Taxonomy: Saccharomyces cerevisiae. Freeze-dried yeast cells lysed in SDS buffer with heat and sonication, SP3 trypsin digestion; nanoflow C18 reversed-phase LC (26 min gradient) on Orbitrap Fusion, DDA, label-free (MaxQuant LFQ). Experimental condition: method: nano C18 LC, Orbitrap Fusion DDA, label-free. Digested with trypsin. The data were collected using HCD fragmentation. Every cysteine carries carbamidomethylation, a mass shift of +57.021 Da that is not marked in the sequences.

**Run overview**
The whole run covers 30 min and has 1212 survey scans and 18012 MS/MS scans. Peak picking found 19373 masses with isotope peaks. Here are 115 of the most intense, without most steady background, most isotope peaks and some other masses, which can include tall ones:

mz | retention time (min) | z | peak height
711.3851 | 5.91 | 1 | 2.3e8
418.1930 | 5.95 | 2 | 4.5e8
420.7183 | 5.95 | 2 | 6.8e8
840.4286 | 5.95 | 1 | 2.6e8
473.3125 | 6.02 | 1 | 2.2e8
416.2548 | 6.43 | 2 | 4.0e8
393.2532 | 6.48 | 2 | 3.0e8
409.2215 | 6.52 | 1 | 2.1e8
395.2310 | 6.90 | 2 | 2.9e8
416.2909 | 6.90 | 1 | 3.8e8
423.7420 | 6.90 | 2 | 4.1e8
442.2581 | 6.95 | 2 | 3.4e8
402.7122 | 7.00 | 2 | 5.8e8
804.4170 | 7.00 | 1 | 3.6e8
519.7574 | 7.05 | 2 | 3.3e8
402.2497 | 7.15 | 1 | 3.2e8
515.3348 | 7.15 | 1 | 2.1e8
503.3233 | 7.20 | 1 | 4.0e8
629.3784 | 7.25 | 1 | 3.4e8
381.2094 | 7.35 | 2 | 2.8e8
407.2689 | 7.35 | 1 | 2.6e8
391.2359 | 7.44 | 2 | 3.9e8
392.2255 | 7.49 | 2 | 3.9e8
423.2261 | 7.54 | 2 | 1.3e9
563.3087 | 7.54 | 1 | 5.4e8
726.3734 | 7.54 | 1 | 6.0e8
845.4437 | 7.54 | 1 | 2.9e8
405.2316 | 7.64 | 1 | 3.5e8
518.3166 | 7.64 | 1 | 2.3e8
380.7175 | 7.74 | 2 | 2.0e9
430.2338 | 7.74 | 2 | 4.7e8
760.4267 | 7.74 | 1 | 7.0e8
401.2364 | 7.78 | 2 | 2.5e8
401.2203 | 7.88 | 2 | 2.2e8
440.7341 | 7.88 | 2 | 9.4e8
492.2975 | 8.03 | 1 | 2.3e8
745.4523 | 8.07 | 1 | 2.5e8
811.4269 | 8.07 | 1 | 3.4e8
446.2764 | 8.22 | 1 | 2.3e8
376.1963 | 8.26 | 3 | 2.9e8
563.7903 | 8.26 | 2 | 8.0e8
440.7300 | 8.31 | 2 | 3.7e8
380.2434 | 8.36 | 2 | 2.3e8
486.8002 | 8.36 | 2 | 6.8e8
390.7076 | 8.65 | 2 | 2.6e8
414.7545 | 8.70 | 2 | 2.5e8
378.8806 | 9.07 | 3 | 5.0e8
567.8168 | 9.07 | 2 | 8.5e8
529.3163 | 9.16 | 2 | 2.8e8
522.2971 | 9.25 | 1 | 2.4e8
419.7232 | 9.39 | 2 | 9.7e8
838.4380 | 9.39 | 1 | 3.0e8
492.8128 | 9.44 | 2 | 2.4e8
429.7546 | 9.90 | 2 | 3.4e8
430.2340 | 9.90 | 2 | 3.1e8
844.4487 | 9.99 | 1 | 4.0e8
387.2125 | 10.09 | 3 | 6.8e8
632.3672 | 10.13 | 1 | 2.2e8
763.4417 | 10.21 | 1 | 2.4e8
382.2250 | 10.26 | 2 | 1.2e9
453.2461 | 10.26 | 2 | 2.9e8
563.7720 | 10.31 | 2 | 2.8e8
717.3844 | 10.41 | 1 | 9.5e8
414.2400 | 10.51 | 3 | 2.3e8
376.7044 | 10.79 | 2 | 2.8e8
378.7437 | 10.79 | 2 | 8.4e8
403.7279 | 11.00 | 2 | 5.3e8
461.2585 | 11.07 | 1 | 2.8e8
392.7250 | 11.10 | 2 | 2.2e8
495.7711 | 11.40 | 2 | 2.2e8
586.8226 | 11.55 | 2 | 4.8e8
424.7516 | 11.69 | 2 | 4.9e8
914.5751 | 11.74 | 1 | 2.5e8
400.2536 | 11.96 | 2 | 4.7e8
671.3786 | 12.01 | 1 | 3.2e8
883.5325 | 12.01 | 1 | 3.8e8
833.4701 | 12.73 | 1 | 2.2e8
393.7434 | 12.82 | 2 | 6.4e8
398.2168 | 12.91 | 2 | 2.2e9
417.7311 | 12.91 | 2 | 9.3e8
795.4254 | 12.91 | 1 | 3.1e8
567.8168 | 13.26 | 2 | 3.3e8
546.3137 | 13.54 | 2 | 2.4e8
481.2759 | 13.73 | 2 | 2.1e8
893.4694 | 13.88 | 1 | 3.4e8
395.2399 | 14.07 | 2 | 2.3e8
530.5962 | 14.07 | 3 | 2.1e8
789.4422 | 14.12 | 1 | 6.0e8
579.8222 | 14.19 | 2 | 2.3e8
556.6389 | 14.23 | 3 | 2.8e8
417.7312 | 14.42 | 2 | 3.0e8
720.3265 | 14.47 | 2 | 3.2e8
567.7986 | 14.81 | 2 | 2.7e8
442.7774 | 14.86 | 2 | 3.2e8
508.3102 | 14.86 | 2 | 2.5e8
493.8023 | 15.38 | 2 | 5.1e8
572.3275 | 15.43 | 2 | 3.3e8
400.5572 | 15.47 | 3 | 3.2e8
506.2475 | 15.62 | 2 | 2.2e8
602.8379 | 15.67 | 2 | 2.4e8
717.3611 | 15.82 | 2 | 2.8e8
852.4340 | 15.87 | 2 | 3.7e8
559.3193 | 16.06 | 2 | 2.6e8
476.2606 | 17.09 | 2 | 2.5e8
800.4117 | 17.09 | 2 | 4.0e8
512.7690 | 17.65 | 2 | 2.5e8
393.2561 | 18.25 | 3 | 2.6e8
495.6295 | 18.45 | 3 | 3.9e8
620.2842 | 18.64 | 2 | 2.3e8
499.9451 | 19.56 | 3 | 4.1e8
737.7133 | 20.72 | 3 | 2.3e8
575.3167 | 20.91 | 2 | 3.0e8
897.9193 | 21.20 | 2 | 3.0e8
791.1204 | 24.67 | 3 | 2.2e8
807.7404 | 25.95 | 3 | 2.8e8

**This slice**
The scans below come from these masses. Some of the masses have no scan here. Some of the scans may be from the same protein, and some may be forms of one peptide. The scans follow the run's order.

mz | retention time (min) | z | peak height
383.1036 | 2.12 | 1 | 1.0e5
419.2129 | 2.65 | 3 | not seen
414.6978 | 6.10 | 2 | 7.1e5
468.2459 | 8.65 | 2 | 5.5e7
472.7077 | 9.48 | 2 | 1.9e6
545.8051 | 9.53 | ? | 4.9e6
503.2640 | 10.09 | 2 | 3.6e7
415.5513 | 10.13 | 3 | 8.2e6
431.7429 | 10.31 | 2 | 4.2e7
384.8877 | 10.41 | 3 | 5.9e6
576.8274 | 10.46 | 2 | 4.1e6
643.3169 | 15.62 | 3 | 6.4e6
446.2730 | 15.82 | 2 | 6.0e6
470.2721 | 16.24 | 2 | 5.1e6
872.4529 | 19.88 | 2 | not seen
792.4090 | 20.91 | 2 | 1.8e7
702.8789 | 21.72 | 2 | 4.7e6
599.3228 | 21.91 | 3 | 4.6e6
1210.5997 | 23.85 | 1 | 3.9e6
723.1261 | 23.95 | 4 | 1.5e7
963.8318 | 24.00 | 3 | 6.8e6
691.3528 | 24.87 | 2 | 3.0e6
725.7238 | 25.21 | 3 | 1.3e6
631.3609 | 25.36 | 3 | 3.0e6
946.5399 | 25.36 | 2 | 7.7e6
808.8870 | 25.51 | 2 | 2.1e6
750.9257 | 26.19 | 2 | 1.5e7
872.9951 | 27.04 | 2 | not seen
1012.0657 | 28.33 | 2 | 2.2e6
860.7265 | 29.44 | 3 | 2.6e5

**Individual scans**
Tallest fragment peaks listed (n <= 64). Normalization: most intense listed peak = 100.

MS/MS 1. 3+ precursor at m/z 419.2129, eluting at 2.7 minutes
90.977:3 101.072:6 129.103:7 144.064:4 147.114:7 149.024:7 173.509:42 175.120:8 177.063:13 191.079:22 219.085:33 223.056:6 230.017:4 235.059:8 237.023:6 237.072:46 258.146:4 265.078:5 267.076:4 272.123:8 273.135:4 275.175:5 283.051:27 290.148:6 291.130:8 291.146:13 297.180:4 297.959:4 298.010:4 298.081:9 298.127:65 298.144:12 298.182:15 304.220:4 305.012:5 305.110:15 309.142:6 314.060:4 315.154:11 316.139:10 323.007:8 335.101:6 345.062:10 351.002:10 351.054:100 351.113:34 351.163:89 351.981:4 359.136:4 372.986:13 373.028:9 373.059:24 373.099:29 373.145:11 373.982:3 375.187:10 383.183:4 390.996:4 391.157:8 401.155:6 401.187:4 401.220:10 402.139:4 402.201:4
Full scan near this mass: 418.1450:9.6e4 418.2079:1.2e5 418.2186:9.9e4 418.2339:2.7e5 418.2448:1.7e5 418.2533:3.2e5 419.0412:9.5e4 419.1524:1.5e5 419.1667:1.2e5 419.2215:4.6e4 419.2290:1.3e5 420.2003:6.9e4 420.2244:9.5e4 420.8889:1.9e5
Identified fragments: no assignments
Top candidate: no peptide assigned

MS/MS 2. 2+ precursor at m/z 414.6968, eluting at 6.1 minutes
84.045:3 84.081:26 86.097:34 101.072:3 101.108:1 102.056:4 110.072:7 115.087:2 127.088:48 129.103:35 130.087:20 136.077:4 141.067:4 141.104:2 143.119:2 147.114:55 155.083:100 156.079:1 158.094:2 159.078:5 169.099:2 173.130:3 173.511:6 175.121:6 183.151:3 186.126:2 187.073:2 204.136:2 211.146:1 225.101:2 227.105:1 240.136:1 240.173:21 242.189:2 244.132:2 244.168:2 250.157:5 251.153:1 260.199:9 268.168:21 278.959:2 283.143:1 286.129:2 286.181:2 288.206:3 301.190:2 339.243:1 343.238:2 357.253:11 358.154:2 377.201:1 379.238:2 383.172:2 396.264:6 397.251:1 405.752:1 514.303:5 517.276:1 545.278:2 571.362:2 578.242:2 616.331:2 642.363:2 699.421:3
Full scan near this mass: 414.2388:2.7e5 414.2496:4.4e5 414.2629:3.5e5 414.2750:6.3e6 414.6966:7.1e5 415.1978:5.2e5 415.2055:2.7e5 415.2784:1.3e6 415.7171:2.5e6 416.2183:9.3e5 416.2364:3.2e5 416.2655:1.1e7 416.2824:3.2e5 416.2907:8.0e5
Identified fragments: 175.121: y1, 578.242: y5, 358.154: y6^2+, 251.153: b2, 158.094: y1-NH3, 86.097: imm. L/I, 110.072: imm. H
Top candidate: LHCDGAR 0.85; or another sequence or form 0.15
Protein: Low specificity L-threonine aldolase (GLY1, P37303)

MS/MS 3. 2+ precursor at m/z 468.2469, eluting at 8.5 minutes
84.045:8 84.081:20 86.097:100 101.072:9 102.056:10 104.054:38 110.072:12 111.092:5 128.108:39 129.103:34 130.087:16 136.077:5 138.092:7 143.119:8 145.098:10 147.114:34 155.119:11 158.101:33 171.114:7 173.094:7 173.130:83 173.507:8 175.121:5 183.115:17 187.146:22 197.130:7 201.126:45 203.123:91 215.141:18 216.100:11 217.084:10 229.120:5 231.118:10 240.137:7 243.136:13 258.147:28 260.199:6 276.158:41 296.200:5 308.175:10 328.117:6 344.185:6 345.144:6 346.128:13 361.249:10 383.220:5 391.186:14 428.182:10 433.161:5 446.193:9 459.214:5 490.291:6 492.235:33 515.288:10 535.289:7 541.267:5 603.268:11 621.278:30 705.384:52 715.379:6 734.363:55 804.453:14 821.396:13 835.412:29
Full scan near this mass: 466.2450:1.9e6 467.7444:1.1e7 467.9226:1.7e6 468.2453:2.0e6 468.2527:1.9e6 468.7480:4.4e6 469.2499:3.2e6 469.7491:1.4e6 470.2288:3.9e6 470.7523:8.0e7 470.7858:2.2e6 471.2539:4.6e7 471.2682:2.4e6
Identified fragments: 147.114: y1, 260.199: y2, 361.249: y3, 490.291: y4, 705.384: y6, 804.453: y7, 231.118: b2, 129.103: y1-H2O, 130.087: y1-NH3, 203.123: a2, 344.185: int ETI, 345.144: int SQE, 446.193: int SQET, 84.045: imm. E-H2O, 84.081: imm. K-NH3, 86.097: imm. L/I, 101.072: imm. Q, 102.056: imm. E, 104.054: imm. M
Top candidate: MVSQETIK 0.90
Protein: Glutaredoxin-1 (GRX1, P25373)
Probably co-isolated: VTLETDEK, 2+, precursor 467.74. Ions: 201.126: b2, 276.158: y2, 391.186: y3, 492.235: y4, 621.278: y5, 734.363: y6, 835.412: y7

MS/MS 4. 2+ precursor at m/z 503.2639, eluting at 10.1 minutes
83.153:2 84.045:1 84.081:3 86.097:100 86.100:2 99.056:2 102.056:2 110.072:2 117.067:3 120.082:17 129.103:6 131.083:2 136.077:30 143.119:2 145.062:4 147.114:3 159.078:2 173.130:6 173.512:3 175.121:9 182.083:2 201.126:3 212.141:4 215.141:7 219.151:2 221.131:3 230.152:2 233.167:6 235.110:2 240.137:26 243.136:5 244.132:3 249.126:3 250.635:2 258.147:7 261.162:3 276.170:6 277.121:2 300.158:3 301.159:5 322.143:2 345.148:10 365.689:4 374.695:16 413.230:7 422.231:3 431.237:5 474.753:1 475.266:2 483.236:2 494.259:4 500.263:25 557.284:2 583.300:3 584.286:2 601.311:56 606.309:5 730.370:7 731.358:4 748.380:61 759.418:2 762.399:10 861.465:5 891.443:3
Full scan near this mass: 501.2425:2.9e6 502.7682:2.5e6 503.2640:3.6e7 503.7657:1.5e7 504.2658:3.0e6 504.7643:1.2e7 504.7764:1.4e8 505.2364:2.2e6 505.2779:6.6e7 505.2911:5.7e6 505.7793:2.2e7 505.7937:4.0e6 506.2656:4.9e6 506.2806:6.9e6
Identified fragments: 175.121: y1, 276.170: y2, 413.230: y3, 500.263: y4, 250.635: y4^2+, 601.311: y5, 301.159: y5^2+, 748.380: y6, 374.695: y6^2+, 861.465: y7, 431.237: y7^2+, 474.753: y8^2+, 145.062: b2, 258.147: b3, 483.236: y4-NH3, 583.300: y5-H2O, 584.286: y5-NH3, 730.370: y6-H2O, 731.358: y6-NH3, 365.689: y6-H2O^2+, 422.231: y7-H2O^2+, 240.137: b3-H2O, 117.067: a2, 230.152: a3, 494.259: prec-H2O^2+, 173.130: int SI-CO, 201.126: int SI, 221.131: int FT-CO, 233.167: int IF-CO, 249.126: int FT, 261.162: int IF, 86.097: imm. L/I, 110.072: imm. H, 120.082: imm. F
Top candidate: GSIFTSHTR 0.99
Protein: Large ribosomal subunit protein uL2B (RPL2B, P0CX46)

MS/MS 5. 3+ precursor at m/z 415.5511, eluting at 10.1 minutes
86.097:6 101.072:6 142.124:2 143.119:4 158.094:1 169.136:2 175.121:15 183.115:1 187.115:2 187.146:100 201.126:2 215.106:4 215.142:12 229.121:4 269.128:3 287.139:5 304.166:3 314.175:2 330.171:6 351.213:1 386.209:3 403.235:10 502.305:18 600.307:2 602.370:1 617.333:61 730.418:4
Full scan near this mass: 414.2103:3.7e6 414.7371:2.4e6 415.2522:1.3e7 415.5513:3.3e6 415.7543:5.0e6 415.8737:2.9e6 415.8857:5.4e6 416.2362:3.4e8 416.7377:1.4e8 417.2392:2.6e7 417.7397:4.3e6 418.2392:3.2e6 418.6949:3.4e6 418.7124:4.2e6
Identified fragments: 351.213: y6^2+
Top candidate: EAVEDGPRPFK 0.50; or another sequence or form 0.50
Protein: Large ribosomal subunit protein uL18 (RPL5, P26321), if the peptide is right

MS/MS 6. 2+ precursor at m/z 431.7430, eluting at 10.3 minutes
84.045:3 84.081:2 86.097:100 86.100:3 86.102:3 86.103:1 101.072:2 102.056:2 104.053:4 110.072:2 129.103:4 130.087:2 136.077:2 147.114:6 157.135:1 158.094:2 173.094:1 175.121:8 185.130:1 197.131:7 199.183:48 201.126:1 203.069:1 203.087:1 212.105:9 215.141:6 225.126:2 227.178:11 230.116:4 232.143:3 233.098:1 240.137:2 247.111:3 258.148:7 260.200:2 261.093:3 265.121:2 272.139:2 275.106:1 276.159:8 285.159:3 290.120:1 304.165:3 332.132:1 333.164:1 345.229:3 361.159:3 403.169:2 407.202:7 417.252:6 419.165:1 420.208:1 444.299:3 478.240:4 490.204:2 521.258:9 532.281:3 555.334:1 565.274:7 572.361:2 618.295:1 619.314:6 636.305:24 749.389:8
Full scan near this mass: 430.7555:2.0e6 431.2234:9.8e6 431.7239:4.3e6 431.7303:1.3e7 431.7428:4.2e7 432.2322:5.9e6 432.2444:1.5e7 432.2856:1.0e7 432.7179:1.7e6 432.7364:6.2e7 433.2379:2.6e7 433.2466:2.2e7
Identified fragments: 147.114: y1, 276.159: y2, 407.202: y3, 478.240: y4, 565.274: y5, 636.305: y6, 749.389: y7, 227.178: b2, 129.103: y1-H2O, 130.087: y1-NH3, 258.148: y2-H2O, 618.295: y6-H2O, 199.183: a2, 157.135: int LA-CO, 185.130: int LA, 203.087: int AM, 212.105: int ASA-H2O, 230.116: int ASA, 233.098: int ME-CO, 261.093: int ME, 290.120: int SAM, 332.132: int AME, 361.159: int ASAM, 419.165: int SAME, 84.045: imm. E-H2O, 84.081: imm. K-NH3, 86.097: imm. L/I, 102.056: imm. E, 104.053: imm. M
Top candidate: LLASAMEK 0.99
Protein: Heat shock protein 60, mitochondrial (HSP60, P19882)

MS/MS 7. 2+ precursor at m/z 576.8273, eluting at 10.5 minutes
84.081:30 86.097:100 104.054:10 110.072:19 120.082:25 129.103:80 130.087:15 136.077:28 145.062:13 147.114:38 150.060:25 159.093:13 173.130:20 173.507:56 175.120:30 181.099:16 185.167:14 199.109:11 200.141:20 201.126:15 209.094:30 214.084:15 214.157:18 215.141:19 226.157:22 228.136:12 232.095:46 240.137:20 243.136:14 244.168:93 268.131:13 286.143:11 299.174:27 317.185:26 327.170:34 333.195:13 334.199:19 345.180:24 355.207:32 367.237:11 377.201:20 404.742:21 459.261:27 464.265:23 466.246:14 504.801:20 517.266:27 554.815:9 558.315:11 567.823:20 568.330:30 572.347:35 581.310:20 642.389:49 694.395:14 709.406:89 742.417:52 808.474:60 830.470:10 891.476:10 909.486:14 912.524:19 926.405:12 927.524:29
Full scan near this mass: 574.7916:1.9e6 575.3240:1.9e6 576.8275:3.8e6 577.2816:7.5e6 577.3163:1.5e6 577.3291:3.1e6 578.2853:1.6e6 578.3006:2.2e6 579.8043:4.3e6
Identified fragments: 147.114: y1, 244.168: y2, 459.261: y4, 572.347: y5, 709.406: y6, 355.207: y6^2+, 808.474: y7, 404.742: y7^2+, 504.801: y9^2+, 145.062: b2, 232.095: b3, 345.180: b4, 581.310: b6, 694.395: b7, 909.486: b9, 129.103: y1-H2O, 130.087: y1-NH3, 226.157: y2-H2O, 214.084: b3-H2O, 327.170: b4-H2O, 891.476: b9-H2O, 317.185: a4, 567.823: prec-H2O^2+, 173.130: int SI-CO, 181.099: int TP-H2O, 199.109: int TP, 200.141: int IN-CO, 201.126: int SI, 228.136: int IN, 464.265: int VHIN, 466.246: int HINT, 84.081: imm. K-NH3, 86.097: imm. L/I, 110.072: imm. H
Top candidate: SGSIVHINTPK 0.99
Protein: L-threo-3-hydroxyaspartate ammonia-lyase (SRY1, P36007)

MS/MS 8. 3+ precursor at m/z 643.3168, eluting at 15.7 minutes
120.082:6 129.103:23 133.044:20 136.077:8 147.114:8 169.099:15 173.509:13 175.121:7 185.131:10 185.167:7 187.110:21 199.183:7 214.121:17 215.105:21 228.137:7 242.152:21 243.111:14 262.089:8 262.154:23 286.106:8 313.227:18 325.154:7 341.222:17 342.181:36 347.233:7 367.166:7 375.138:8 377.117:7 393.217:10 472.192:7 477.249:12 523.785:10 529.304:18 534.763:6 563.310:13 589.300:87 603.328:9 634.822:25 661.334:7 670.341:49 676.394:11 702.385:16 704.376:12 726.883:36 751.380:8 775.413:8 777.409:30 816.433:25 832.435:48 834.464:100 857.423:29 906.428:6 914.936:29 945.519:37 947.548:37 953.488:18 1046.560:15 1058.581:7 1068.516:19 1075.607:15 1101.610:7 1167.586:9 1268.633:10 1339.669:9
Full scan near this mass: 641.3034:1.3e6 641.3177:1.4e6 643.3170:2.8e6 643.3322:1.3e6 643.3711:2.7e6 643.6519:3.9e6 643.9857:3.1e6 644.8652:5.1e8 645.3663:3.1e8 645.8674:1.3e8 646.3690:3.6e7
Identified fragments: 175.121: y1, 262.154: y2, 589.300: y5, 702.385: y6, 816.433: y7, 953.488: y8, 477.249: y8^2+, 1068.516: y9, 534.763: y9^2+, 1167.586: y10, 1268.633: y11, 634.822: y11^2+, 1339.669: y12, 670.341: y12^2+, 726.883: y13^2+, 777.409: y14^2+, 857.423: y15^2+, 914.936: y16^2+, 215.105: b2, 375.138: b3, 661.334: y12-H2O^2+, 906.428: y16-NH3^2+, 187.110: a2, 185.131: int LA, 228.137: int NI, 262.089: int CT, 377.117: int DCT, 133.044: imm. C(cam)
Top candidate: VDCTLATVDHNIPTESR 0.99
Protein: 3-isopropylmalate dehydratase (LEU1, P07264)

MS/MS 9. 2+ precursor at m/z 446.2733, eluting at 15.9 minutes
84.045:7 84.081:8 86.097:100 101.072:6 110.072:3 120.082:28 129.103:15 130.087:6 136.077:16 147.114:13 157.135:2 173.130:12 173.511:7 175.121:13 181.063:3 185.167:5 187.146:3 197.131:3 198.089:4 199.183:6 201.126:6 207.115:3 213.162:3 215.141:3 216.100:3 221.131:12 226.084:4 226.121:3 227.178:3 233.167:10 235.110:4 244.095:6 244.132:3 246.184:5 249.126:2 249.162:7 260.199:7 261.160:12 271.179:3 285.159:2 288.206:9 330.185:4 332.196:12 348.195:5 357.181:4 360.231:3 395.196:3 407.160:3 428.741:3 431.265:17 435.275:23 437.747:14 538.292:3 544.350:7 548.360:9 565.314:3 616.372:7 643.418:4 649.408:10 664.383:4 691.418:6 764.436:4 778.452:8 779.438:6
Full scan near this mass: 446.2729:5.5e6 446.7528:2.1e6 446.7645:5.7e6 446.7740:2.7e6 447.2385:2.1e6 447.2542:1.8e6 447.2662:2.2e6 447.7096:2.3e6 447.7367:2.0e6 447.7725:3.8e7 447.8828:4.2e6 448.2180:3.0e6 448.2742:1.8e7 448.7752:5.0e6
Identified fragments: 147.114: y1, 261.160: y2, 332.196: y3, 431.265: y4, 544.350: y5, 691.418: y6, 778.452: y7, 201.126: b2, 348.195: b3, 129.103: y1-H2O, 130.087: y1-NH3, 244.132: y2-NH3, 330.185: b3-H2O, 173.130: a2, 185.167: int IV-CO, 207.115: int SF-CO, 213.162: int IV, 235.110: int SF, 285.159: int VAN, 360.231: int FIV, 84.081: imm. K-NH3, 86.097: imm. L/I, 120.082: imm. F
Top candidate: LSFIVANK 0.99
Protein: Aromatic amino acid aminotransferase 2 (ARO9, P38840)

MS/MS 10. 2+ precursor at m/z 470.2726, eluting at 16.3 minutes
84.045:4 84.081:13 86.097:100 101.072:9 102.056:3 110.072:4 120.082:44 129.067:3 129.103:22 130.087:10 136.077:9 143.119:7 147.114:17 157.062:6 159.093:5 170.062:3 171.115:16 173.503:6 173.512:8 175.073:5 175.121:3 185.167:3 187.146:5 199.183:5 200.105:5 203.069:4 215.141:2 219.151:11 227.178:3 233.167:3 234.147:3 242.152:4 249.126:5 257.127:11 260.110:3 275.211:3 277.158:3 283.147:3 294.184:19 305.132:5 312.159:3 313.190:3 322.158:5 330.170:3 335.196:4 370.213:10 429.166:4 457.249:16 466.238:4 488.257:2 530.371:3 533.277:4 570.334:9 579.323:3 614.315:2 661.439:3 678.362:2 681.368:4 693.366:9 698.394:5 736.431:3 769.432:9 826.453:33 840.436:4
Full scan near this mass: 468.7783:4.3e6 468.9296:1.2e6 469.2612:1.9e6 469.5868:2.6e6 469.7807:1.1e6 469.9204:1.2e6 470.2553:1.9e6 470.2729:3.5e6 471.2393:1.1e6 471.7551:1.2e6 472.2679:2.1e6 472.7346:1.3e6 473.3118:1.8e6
Identified fragments: 147.114: y1, 294.184: y2, 457.249: y3, 570.334: y4, 698.394: y5, 769.432: y6, 826.453: y7, 171.115: b2, 242.152: b3, 370.213: b4, 129.103: y1-H2O, 130.087: y1-NH3, 277.158: y2-NH3, 681.368: y5-NH3, 143.119: a2, 129.067: int GA, 200.105: int AQ, 257.127: int GAQ, 313.190: int AQI, 84.045: imm. Q-NH3, 84.081: imm. K-NH3, 86.097: imm. L/I, 101.072: imm. Q, 120.082: imm. F, 136.077: imm. Y
Top candidate: LGAQIYFK 0.99
Protein: L-threo-3-hydroxyaspartate ammonia-lyase (SRY1, P36007)

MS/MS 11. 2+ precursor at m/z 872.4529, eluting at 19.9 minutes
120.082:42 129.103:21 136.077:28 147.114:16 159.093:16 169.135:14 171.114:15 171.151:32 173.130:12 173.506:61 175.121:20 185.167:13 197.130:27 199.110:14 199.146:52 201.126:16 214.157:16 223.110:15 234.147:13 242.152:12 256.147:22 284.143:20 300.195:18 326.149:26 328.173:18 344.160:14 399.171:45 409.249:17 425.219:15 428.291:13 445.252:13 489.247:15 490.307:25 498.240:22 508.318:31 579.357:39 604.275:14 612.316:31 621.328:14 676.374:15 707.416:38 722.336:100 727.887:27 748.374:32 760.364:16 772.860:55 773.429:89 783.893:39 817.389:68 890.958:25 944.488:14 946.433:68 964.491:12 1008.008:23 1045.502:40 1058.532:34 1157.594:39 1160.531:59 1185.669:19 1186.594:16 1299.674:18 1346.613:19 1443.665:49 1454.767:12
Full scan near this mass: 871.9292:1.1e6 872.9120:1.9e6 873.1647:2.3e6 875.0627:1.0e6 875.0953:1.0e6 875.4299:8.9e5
Identified fragments: 147.114: y1, 1157.594: y10, 1454.767: y13, 727.887: y13^2+, 129.103: y1-H2O, 120.082: imm. F, 136.077: imm. Y
Top candidate: TSTPTVGFNVETVTYK 0.60; or another sequence or form 0.40
Protein: ADP-ribosylation factor 3 (ARF3, P40994), if the peptide is right

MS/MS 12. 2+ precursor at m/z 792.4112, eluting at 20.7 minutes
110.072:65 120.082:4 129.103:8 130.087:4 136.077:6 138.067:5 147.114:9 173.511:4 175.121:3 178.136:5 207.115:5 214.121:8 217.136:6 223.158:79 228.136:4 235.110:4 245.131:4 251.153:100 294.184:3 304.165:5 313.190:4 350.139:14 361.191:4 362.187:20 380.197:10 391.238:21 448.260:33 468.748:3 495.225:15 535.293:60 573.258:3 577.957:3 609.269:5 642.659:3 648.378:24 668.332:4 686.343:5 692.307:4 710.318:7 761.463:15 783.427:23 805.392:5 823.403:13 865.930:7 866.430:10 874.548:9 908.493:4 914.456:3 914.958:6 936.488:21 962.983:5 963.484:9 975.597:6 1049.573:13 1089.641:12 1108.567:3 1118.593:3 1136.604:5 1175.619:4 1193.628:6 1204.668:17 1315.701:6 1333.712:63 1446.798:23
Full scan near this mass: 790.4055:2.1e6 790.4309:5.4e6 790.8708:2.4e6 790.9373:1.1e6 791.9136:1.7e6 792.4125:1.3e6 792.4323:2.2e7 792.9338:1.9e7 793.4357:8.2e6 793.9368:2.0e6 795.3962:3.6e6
Identified fragments: no assignments
Top candidate: no peptide assigned

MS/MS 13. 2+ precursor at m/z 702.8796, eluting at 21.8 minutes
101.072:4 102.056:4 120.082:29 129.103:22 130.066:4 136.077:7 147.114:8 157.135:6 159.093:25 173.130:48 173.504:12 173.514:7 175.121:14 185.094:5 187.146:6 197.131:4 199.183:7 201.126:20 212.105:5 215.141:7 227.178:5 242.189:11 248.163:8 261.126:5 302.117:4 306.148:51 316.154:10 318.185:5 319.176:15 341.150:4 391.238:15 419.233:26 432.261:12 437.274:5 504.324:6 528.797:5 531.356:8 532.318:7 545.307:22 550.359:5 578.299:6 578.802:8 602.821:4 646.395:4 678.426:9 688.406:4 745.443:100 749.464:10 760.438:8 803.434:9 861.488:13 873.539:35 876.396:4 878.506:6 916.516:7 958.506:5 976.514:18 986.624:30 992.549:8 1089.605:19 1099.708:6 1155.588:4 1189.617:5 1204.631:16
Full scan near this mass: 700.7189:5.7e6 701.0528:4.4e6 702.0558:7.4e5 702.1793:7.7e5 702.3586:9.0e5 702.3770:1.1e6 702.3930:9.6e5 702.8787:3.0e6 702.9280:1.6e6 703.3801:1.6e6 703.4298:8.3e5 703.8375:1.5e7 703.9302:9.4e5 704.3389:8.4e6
Identified fragments: 147.114: y1, 248.163: y2, 531.356: y5, 678.426: y6, 749.464: y7, 878.506: y8, 992.549: y9, 1089.605: y10, 545.307: y10^2+, 1204.631: y11, 602.821: y11^2+, 201.126: b2, 316.154: b3, 129.103: y1-H2O, 861.488: y8-NH3, 173.130: a2, 318.185: int FGL, 341.150: int PNE, 102.056: imm. E, 120.082: imm. F
Top candidate: TVDPNEAFGLITK 0.99
Protein: Tyrosine--tRNA ligase, cytoplasmic (TYS1, P36421)

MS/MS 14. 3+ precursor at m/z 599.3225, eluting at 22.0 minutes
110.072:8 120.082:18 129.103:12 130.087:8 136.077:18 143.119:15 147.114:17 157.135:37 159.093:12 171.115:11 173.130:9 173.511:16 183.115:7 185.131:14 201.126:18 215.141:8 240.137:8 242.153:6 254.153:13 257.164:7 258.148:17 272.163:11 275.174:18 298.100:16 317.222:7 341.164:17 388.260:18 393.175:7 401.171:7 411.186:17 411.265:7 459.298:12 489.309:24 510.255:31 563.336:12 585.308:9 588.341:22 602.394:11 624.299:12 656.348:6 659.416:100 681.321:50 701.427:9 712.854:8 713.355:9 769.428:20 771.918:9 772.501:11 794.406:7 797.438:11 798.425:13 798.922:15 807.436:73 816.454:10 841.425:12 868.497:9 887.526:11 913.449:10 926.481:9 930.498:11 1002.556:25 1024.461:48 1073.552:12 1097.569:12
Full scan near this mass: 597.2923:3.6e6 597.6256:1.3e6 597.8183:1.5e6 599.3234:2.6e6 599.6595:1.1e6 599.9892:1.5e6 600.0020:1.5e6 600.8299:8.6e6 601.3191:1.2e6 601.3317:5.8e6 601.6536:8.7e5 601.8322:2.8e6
Identified fragments: 147.114: y1, 275.174: y2, 388.260: y3, 489.309: y4, 602.394: y5, 659.416: y6, 772.501: y7, 887.526: y8, 1002.556: y9, 298.100: b2, 411.186: b3, 510.255: b4, 624.299: b5, 681.321: b6, 341.164: b6^2+, 794.406: b7, 1024.461: b9, 129.103: y1-H2O, 130.087: y1-NH3, 257.164: y2-H2O, 258.148: y2-NH3, 393.175: b3-H2O, 143.119: int GL-CO, 171.115: int GL, 215.141: int IT, 242.153: int LQ, 254.153: int GIT-H2O, 272.163: int GIT, 401.171: int GLDD, 110.072: imm. H
Top candidate: HCLVNGLDDIGITLQK 0.99
Protein: 3-isopropylmalate dehydratase (LEU1, P07264)

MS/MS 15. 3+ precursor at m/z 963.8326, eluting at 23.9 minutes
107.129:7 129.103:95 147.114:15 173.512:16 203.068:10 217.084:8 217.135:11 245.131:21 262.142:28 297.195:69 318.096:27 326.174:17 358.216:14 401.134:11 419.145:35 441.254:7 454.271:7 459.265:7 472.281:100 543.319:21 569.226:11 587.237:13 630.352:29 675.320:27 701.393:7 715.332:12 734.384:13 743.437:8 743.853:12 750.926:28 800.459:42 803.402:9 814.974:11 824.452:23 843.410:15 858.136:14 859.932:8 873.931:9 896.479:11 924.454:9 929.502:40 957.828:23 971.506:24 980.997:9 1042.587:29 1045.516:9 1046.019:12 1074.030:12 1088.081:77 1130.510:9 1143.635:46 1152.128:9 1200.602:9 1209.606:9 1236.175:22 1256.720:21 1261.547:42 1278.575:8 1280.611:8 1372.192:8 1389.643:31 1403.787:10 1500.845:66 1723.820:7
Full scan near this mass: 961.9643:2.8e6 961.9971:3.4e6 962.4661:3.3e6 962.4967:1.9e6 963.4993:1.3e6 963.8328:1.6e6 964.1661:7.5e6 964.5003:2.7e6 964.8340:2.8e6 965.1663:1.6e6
Identified fragments: 147.114: y1, 262.142: y2, 472.281: y4, 543.319: y5, 630.352: y6, 743.437: y7, 800.459: y8, 929.502: y9, 1042.587: y10, 1143.635: y11, 1256.720: y12, 1403.787: y13, 1500.845: y14, 750.926: y14^2+, 814.974: y15^2+, 1088.081: y21^2+, 1152.128: y22^2+, 1236.175: y24^2+, 858.136: y25^3+, 896.479: y26^3+, 203.068: b2, 318.096: b3, 419.145: b4, 587.237: b6, 715.332: b7, 1130.510: b12, 1261.547: b13, 1389.643: b14, 743.853: b15^2+, 873.931: b17^2+, 924.454: b18^2+, 980.997: b19^2+, 1045.516: b20^2+, 1074.030: b21^2+, 1209.606: b24^2+, 1372.192: b27^2+, 129.103: y1-H2O, 454.271: y4-H2O, 401.134: b4-H2O, 569.226: b6-H2O, 1200.602: b24-H2O^2+, 957.828: prec-H2O^3+, 217.084: int DT, 217.135: int PF-CO, 245.131: int PF, 297.195: int PAK, 326.174: int PLD, 358.216: int PFL, 459.265: int PFLT, 701.393: int PFLTLE, 1046.019: b20^2+ 13C
Top candidate: SDDTPAKPSSSGMKPFLTLEGISAPLDK 0.99
Protein: 3-isopropylmalate dehydratase (LEU1, P07264)

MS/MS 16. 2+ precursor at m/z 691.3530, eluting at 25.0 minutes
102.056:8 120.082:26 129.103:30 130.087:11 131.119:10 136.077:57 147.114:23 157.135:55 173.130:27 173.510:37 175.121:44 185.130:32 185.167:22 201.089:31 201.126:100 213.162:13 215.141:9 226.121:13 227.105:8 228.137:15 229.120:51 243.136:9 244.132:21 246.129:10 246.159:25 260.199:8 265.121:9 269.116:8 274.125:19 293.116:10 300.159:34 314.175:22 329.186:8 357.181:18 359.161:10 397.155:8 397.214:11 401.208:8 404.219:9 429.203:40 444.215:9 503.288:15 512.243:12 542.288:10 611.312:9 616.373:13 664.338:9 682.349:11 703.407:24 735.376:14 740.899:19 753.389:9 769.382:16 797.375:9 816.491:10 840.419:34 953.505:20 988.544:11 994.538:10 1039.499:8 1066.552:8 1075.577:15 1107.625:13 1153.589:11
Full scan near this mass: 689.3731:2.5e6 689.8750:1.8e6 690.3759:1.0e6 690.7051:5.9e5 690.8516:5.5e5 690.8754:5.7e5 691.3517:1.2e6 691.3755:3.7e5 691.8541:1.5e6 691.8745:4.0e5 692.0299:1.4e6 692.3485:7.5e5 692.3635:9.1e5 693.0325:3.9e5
Identified fragments: 269.116: y2, 397.214: y3, 512.243: y4, 611.312: y5, 682.349: y6, 769.382: y7, 840.419: y8, 953.505: y9, 1153.589: y11, 229.120: b2, 300.159: b3, 429.203: b4, 542.288: b5, 664.338: y6-H2O, 753.389: b8-H2O, 201.126: a2, 401.208: a4, 314.175: int IAE, 329.186: int ASAV, 102.056: imm. E, 136.077: imm. Y
Top candidate: DIAEIASAVDKYS 0.99
Protein: Homocysteine S-methyltransferase 1 (MHT1, Q12525)

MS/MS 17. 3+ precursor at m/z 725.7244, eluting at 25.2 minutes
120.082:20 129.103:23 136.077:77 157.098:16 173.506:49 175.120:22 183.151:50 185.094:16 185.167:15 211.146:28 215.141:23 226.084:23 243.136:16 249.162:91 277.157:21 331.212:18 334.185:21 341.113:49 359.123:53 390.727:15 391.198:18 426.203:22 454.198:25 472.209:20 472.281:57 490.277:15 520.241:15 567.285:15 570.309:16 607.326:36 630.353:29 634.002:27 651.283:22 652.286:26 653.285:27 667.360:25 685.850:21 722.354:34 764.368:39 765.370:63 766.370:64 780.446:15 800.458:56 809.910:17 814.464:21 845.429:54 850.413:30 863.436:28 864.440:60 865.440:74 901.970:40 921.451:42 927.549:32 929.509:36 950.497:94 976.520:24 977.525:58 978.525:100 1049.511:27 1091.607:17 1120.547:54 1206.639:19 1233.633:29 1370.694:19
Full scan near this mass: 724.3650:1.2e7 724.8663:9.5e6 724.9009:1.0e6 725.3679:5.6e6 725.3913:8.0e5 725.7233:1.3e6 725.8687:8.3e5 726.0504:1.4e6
Compared with scan 15, the neutral mass is about 714.32 Da lighter. Shared peaks include scan 15's y4, y6, y8 and y9.
Identified fragments: 472.281: y4, 630.353: y6, 800.458: y8, 929.509: y9, 185.094: b2, 129.103: y1-H2O, 157.098: a2, 120.082: imm. F
Top candidate: PSSSGMKPFLTLEGISAPLDK 0.90
Protein: 3-isopropylmalate dehydratase (LEU1, P07264)

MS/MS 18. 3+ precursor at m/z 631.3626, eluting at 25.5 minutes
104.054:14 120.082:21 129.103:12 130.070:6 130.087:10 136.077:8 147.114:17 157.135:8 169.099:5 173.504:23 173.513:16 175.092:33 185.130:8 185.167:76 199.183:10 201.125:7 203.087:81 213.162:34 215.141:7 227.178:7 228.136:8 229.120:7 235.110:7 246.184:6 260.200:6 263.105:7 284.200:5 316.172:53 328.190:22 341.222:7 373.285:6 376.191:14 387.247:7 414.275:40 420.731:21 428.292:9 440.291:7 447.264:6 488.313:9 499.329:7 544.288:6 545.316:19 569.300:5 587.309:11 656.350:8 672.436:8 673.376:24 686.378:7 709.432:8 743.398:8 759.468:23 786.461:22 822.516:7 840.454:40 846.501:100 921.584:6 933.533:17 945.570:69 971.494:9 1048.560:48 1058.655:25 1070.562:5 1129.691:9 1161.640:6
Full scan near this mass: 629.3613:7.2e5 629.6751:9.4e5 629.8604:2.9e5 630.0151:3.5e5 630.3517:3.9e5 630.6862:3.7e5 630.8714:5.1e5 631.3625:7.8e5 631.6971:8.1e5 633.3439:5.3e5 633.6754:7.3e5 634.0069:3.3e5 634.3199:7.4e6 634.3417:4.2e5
Identified fragments: 147.114: y1, 260.200: y2, 428.292: y4, 499.329: y5, 743.398: y7, 840.454: y8, 420.731: y8^2+, 971.494: y9, 1070.562: y10, 227.178: b2, 341.222: b3, 440.291: b4, 709.432: b7, 822.516: b8, 921.584: b9, 129.103: y1-H2O, 130.087: y1-NH3, 199.183: a2, 104.054: imm. M
Top candidate: LLNVPATIVMPEDAPALK 0.99
Protein: L-threo-3-hydroxyaspartate ammonia-lyase (SRY1, P36007)

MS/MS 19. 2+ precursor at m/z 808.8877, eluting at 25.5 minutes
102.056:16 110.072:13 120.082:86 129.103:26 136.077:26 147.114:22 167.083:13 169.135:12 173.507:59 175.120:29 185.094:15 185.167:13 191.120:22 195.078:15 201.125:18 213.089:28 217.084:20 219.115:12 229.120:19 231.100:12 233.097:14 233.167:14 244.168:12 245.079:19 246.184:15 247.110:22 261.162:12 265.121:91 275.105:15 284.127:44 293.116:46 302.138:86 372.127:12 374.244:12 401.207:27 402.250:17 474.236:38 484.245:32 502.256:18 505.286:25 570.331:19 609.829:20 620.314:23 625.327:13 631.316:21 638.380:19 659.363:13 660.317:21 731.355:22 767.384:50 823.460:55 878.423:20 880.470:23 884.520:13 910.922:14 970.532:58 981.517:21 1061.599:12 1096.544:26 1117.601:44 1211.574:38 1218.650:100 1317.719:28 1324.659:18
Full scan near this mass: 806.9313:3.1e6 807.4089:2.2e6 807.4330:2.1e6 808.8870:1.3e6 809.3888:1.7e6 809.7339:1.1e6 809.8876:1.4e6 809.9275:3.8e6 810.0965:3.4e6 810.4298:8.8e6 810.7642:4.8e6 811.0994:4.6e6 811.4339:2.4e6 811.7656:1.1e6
Identified fragments: 147.114: y1, 246.184: y2, 374.244: y3, 505.286: y4, 620.314: y5, 767.384: y6, 880.470: y7, 981.517: y8, 1096.544: y9, 1211.574: y10, 1324.659: y11, 293.116: b2, 129.103: y1-H2O, 275.105: b2-H2O, 102.056: a1, 265.121: a2, 120.082: imm. F, 136.077: imm. Y
Top candidate: EYLDDTLFDMQVK 0.99
Protein: Glycogen phosphorylase (GPH1, P06738)

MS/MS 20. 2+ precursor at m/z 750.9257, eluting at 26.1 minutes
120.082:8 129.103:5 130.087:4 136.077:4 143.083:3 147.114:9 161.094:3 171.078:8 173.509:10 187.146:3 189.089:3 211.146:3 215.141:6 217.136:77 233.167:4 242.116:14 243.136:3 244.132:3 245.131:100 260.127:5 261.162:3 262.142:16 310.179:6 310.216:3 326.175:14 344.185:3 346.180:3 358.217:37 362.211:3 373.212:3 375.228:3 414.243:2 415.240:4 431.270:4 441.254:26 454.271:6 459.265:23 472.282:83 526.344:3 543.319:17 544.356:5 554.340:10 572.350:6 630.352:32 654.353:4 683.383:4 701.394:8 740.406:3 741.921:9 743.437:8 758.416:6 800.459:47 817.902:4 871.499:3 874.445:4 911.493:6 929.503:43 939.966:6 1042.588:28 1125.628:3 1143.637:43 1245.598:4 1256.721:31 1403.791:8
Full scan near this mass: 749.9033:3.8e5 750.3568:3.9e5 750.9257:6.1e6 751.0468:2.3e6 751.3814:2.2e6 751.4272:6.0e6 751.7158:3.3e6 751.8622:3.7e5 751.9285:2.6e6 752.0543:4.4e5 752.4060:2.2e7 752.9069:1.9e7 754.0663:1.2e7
Compared with scan 17, this peptide measures about 674.31 Da lighter. The peaks in common include scan 17's y4, y6, y8 and y9.
Identified fragments: 147.114: y1, 262.142: y2, 375.228: y3, 472.282: y4, 543.319: y5, 630.352: y6, 743.437: y7, 800.459: y8, 929.503: y9, 1042.588: y10, 1143.637: y11, 1256.721: y12, 1403.791: y13, 245.131: b2, 358.217: b3, 459.265: b4, 572.350: b5, 701.394: b6, 758.416: b7, 871.499: b8, 129.103: y1-H2O, 130.087: y1-NH3, 244.132: y2-H2O, 454.271: y4-H2O, 911.493: y9-H2O, 1125.628: y11-H2O, 441.254: b4-H2O, 554.340: b5-H2O, 683.383: b6-H2O, 740.406: b7-H2O, 217.136: a2, 431.270: a4, 544.356: a5, 741.921: prec-H2O^2+, 187.146: int LT-CO, 211.146: int PL, 215.141: int LT, 233.167: int FL-CO, 243.136: int LE, 261.162: int FL, 326.175: int PLD, 344.185: int TLE, 362.211: int FLT, 120.082: imm. F
Top candidate: PFLTLEGISAPLDK 0.99
Protein: 3-isopropylmalate dehydratase (LEU1, P07264)

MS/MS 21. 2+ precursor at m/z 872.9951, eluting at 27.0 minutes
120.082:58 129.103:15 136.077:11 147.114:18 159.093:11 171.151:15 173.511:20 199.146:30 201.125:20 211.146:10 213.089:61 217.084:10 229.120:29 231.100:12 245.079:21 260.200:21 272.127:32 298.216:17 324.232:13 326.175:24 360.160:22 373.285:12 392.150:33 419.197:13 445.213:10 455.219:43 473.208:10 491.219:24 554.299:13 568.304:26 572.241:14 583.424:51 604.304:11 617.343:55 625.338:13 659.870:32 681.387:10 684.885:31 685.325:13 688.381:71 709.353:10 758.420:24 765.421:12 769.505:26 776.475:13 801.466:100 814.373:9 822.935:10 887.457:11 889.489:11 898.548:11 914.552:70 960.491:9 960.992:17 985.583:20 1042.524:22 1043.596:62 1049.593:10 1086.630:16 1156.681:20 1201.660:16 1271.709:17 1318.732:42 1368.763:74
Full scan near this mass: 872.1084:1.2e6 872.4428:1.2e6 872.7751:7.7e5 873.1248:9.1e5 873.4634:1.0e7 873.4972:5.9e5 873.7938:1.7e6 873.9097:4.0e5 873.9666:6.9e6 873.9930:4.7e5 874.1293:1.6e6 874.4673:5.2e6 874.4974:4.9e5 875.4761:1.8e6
Identified fragments: 147.114: y1, 260.200: y2, 373.285: y3, 776.475: y8, 1049.593: y10, 1318.732: y13, 659.870: y13^2+, 199.146: b2, 298.216: b3, 129.103: y1-H2O, 765.421: y15-NH3^2+, 171.151: a2, 120.082: imm. F
Top candidate: VVVEPTACLGFAGALLK 0.99
Protein: L-threo-3-hydroxyaspartate ammonia-lyase (SRY1, P36007)

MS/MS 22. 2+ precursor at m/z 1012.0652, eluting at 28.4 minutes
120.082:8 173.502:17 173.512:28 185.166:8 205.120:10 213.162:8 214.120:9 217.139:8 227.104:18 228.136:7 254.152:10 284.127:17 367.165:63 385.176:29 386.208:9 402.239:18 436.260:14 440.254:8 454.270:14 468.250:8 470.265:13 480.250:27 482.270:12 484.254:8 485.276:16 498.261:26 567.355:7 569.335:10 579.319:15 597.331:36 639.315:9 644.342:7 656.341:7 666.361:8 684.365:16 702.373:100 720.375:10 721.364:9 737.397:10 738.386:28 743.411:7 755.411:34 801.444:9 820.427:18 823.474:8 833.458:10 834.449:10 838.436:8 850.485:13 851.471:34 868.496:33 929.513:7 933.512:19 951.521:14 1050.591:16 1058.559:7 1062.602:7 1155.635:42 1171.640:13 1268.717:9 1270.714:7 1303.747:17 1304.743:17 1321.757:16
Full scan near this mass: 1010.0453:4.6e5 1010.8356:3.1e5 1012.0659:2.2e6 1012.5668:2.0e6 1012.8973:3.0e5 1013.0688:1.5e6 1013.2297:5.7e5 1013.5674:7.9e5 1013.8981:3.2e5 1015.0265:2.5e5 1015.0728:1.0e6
Identified fragments: 205.120: y2, 702.373: y7, 801.444: y8, 1155.635: y12, 1268.717: y13, 386.208: b4, 485.276: b5, 656.341: b7, 755.411: b8, 868.496: b9, 1321.757: b14, 684.365: y7-H2O, 254.152: b3-H2O, 468.250: b5-NH3, 639.315: b7-NH3, 737.397: b8-H2O, 738.386: b8-NH3, 850.485: b9-H2O, 851.471: b9-NH3, 1303.747: b14-H2O, 1304.743: b14-NH3, 185.166: int VL-CO, 213.162: int VL, 214.120: int NV, 227.104: int PE, 228.136: int LN, 284.127: int PEG, 385.176: int PEGT, 454.270: int PLGSV, 498.261: int PEGTI, 597.331: int PEGTIV
Top candidate: ASLNVGNVLPLGSVPEGTIVS 0.90
Protein: Large ribosomal subunit protein uL2B (RPL2B, P0CX46)

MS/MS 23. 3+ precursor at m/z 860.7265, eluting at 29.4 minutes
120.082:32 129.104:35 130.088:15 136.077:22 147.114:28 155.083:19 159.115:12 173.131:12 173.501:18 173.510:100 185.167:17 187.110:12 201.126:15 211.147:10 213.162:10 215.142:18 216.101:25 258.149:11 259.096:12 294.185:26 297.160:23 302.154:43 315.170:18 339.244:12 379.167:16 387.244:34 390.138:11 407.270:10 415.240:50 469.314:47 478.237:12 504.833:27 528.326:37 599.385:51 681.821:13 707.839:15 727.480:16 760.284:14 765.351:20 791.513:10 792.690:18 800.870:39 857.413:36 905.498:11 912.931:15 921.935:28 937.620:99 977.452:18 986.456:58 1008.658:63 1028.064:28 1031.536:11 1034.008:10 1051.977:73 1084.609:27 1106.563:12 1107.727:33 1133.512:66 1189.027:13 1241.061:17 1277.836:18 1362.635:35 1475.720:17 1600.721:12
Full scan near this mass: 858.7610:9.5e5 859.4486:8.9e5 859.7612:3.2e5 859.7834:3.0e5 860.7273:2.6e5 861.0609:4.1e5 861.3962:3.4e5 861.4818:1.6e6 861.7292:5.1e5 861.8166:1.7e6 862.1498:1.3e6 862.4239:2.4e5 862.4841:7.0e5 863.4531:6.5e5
Identified fragments: 147.114: y1, 294.185: y2, 407.270: y3, 707.839: y11^2+, 765.351: y12^2+, 1600.721: y13, 800.870: y13^2+, 857.413: y14^2+, 921.935: y15^2+, 986.456: y16^2+, 1051.977: y17^2+, 1133.512: y18^2+, 1241.061: y20^2+, 187.110: b2, 315.170: b3, 478.237: b4, 129.104: y1-H2O, 130.088: y1-NH3, 912.931: y15-H2O^2+, 977.452: y16-H2O^2+, 1189.027: y19-NH3^2+, 297.160: b3-H2O, 159.115: a2, 379.167: int SQY, 390.138: int MEE, 120.082: imm. F, 136.077: imm. Y
Top candidate: VSQYMEELADDDEERFSELFK 0.99
Protein: Large ribosomal subunit protein uL18 (RPL5, P26321)

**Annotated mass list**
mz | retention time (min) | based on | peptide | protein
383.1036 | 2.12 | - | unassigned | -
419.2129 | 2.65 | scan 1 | unassigned | -
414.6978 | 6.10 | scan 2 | LHCDGAR | GLY1
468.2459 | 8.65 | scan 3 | MVSQETIK | GRX1
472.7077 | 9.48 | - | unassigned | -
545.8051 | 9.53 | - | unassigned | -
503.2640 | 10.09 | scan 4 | GSIFTSHTR | RPL2B
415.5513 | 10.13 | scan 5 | EAVEDGPRPFK (only a guess) | RPL5, if the peptide is right
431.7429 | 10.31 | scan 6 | LLASAMEK | HSP60
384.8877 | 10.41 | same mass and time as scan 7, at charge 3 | SGSIVHINTPK | SRY1
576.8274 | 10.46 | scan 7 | SGSIVHINTPK | SRY1
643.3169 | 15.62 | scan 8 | VDCTLATVDHNIPTESR | LEU1
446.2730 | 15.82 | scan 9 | LSFIVANK | ARO9
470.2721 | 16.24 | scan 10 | LGAQIYFK | SRY1
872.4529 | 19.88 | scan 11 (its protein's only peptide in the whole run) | TSTPTVGFNVETVTYK (uncertain) | ARF3, if the peptide is right (rests on one peptide)
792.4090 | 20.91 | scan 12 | unassigned | -
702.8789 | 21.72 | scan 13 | TVDPNEAFGLITK | TYS1
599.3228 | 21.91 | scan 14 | HCLVNGLDDIGITLQK | LEU1
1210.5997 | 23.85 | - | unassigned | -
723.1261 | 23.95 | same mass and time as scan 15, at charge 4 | SDDTPAKPSSSGMKPFLTLEGISAPLDK | LEU1
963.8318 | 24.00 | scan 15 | SDDTPAKPSSSGMKPFLTLEGISAPLDK | LEU1
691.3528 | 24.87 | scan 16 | DIAEIASAVDKYS | MHT1
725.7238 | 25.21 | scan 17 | PSSSGMKPFLTLEGISAPLDK | LEU1
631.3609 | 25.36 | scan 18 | LLNVPATIVMPEDAPALK | SRY1
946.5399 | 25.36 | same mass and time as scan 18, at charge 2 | LLNVPATIVMPEDAPALK | SRY1
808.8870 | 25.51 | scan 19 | EYLDDTLFDMQVK | GPH1
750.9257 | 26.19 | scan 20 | PFLTLEGISAPLDK | LEU1
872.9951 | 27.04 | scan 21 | VVVEPTACLGFAGALLK | SRY1
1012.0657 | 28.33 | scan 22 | ASLNVGNVLPLGSVPEGTIVS | RPL2B
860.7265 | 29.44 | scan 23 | VSQYMEELADDDEERFSELFK | RPL5

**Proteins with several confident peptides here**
- Scans 4 and 22: 2 peptides of Large ribosomal subunit protein uL2B (RPL2B, P0CX46). These scans cover residues 13-21 and 94-114 of its 254 residues.
- Scans 7, 10, 18 and 21: 4 peptides of L-threo-3-hydroxyaspartate ammonia-lyase (SRY1, P36007). These scans cover residues 35-42, 91-108, 217-227 and 274-290 of its 326 residues.
- Scans 8, 14, 15, 17 and 20: 5 peptides of 3-isopropylmalate dehydratase (LEU1, P07264). These scans cover residues 61-77, 533-560 and 717-732 of its 779 residues.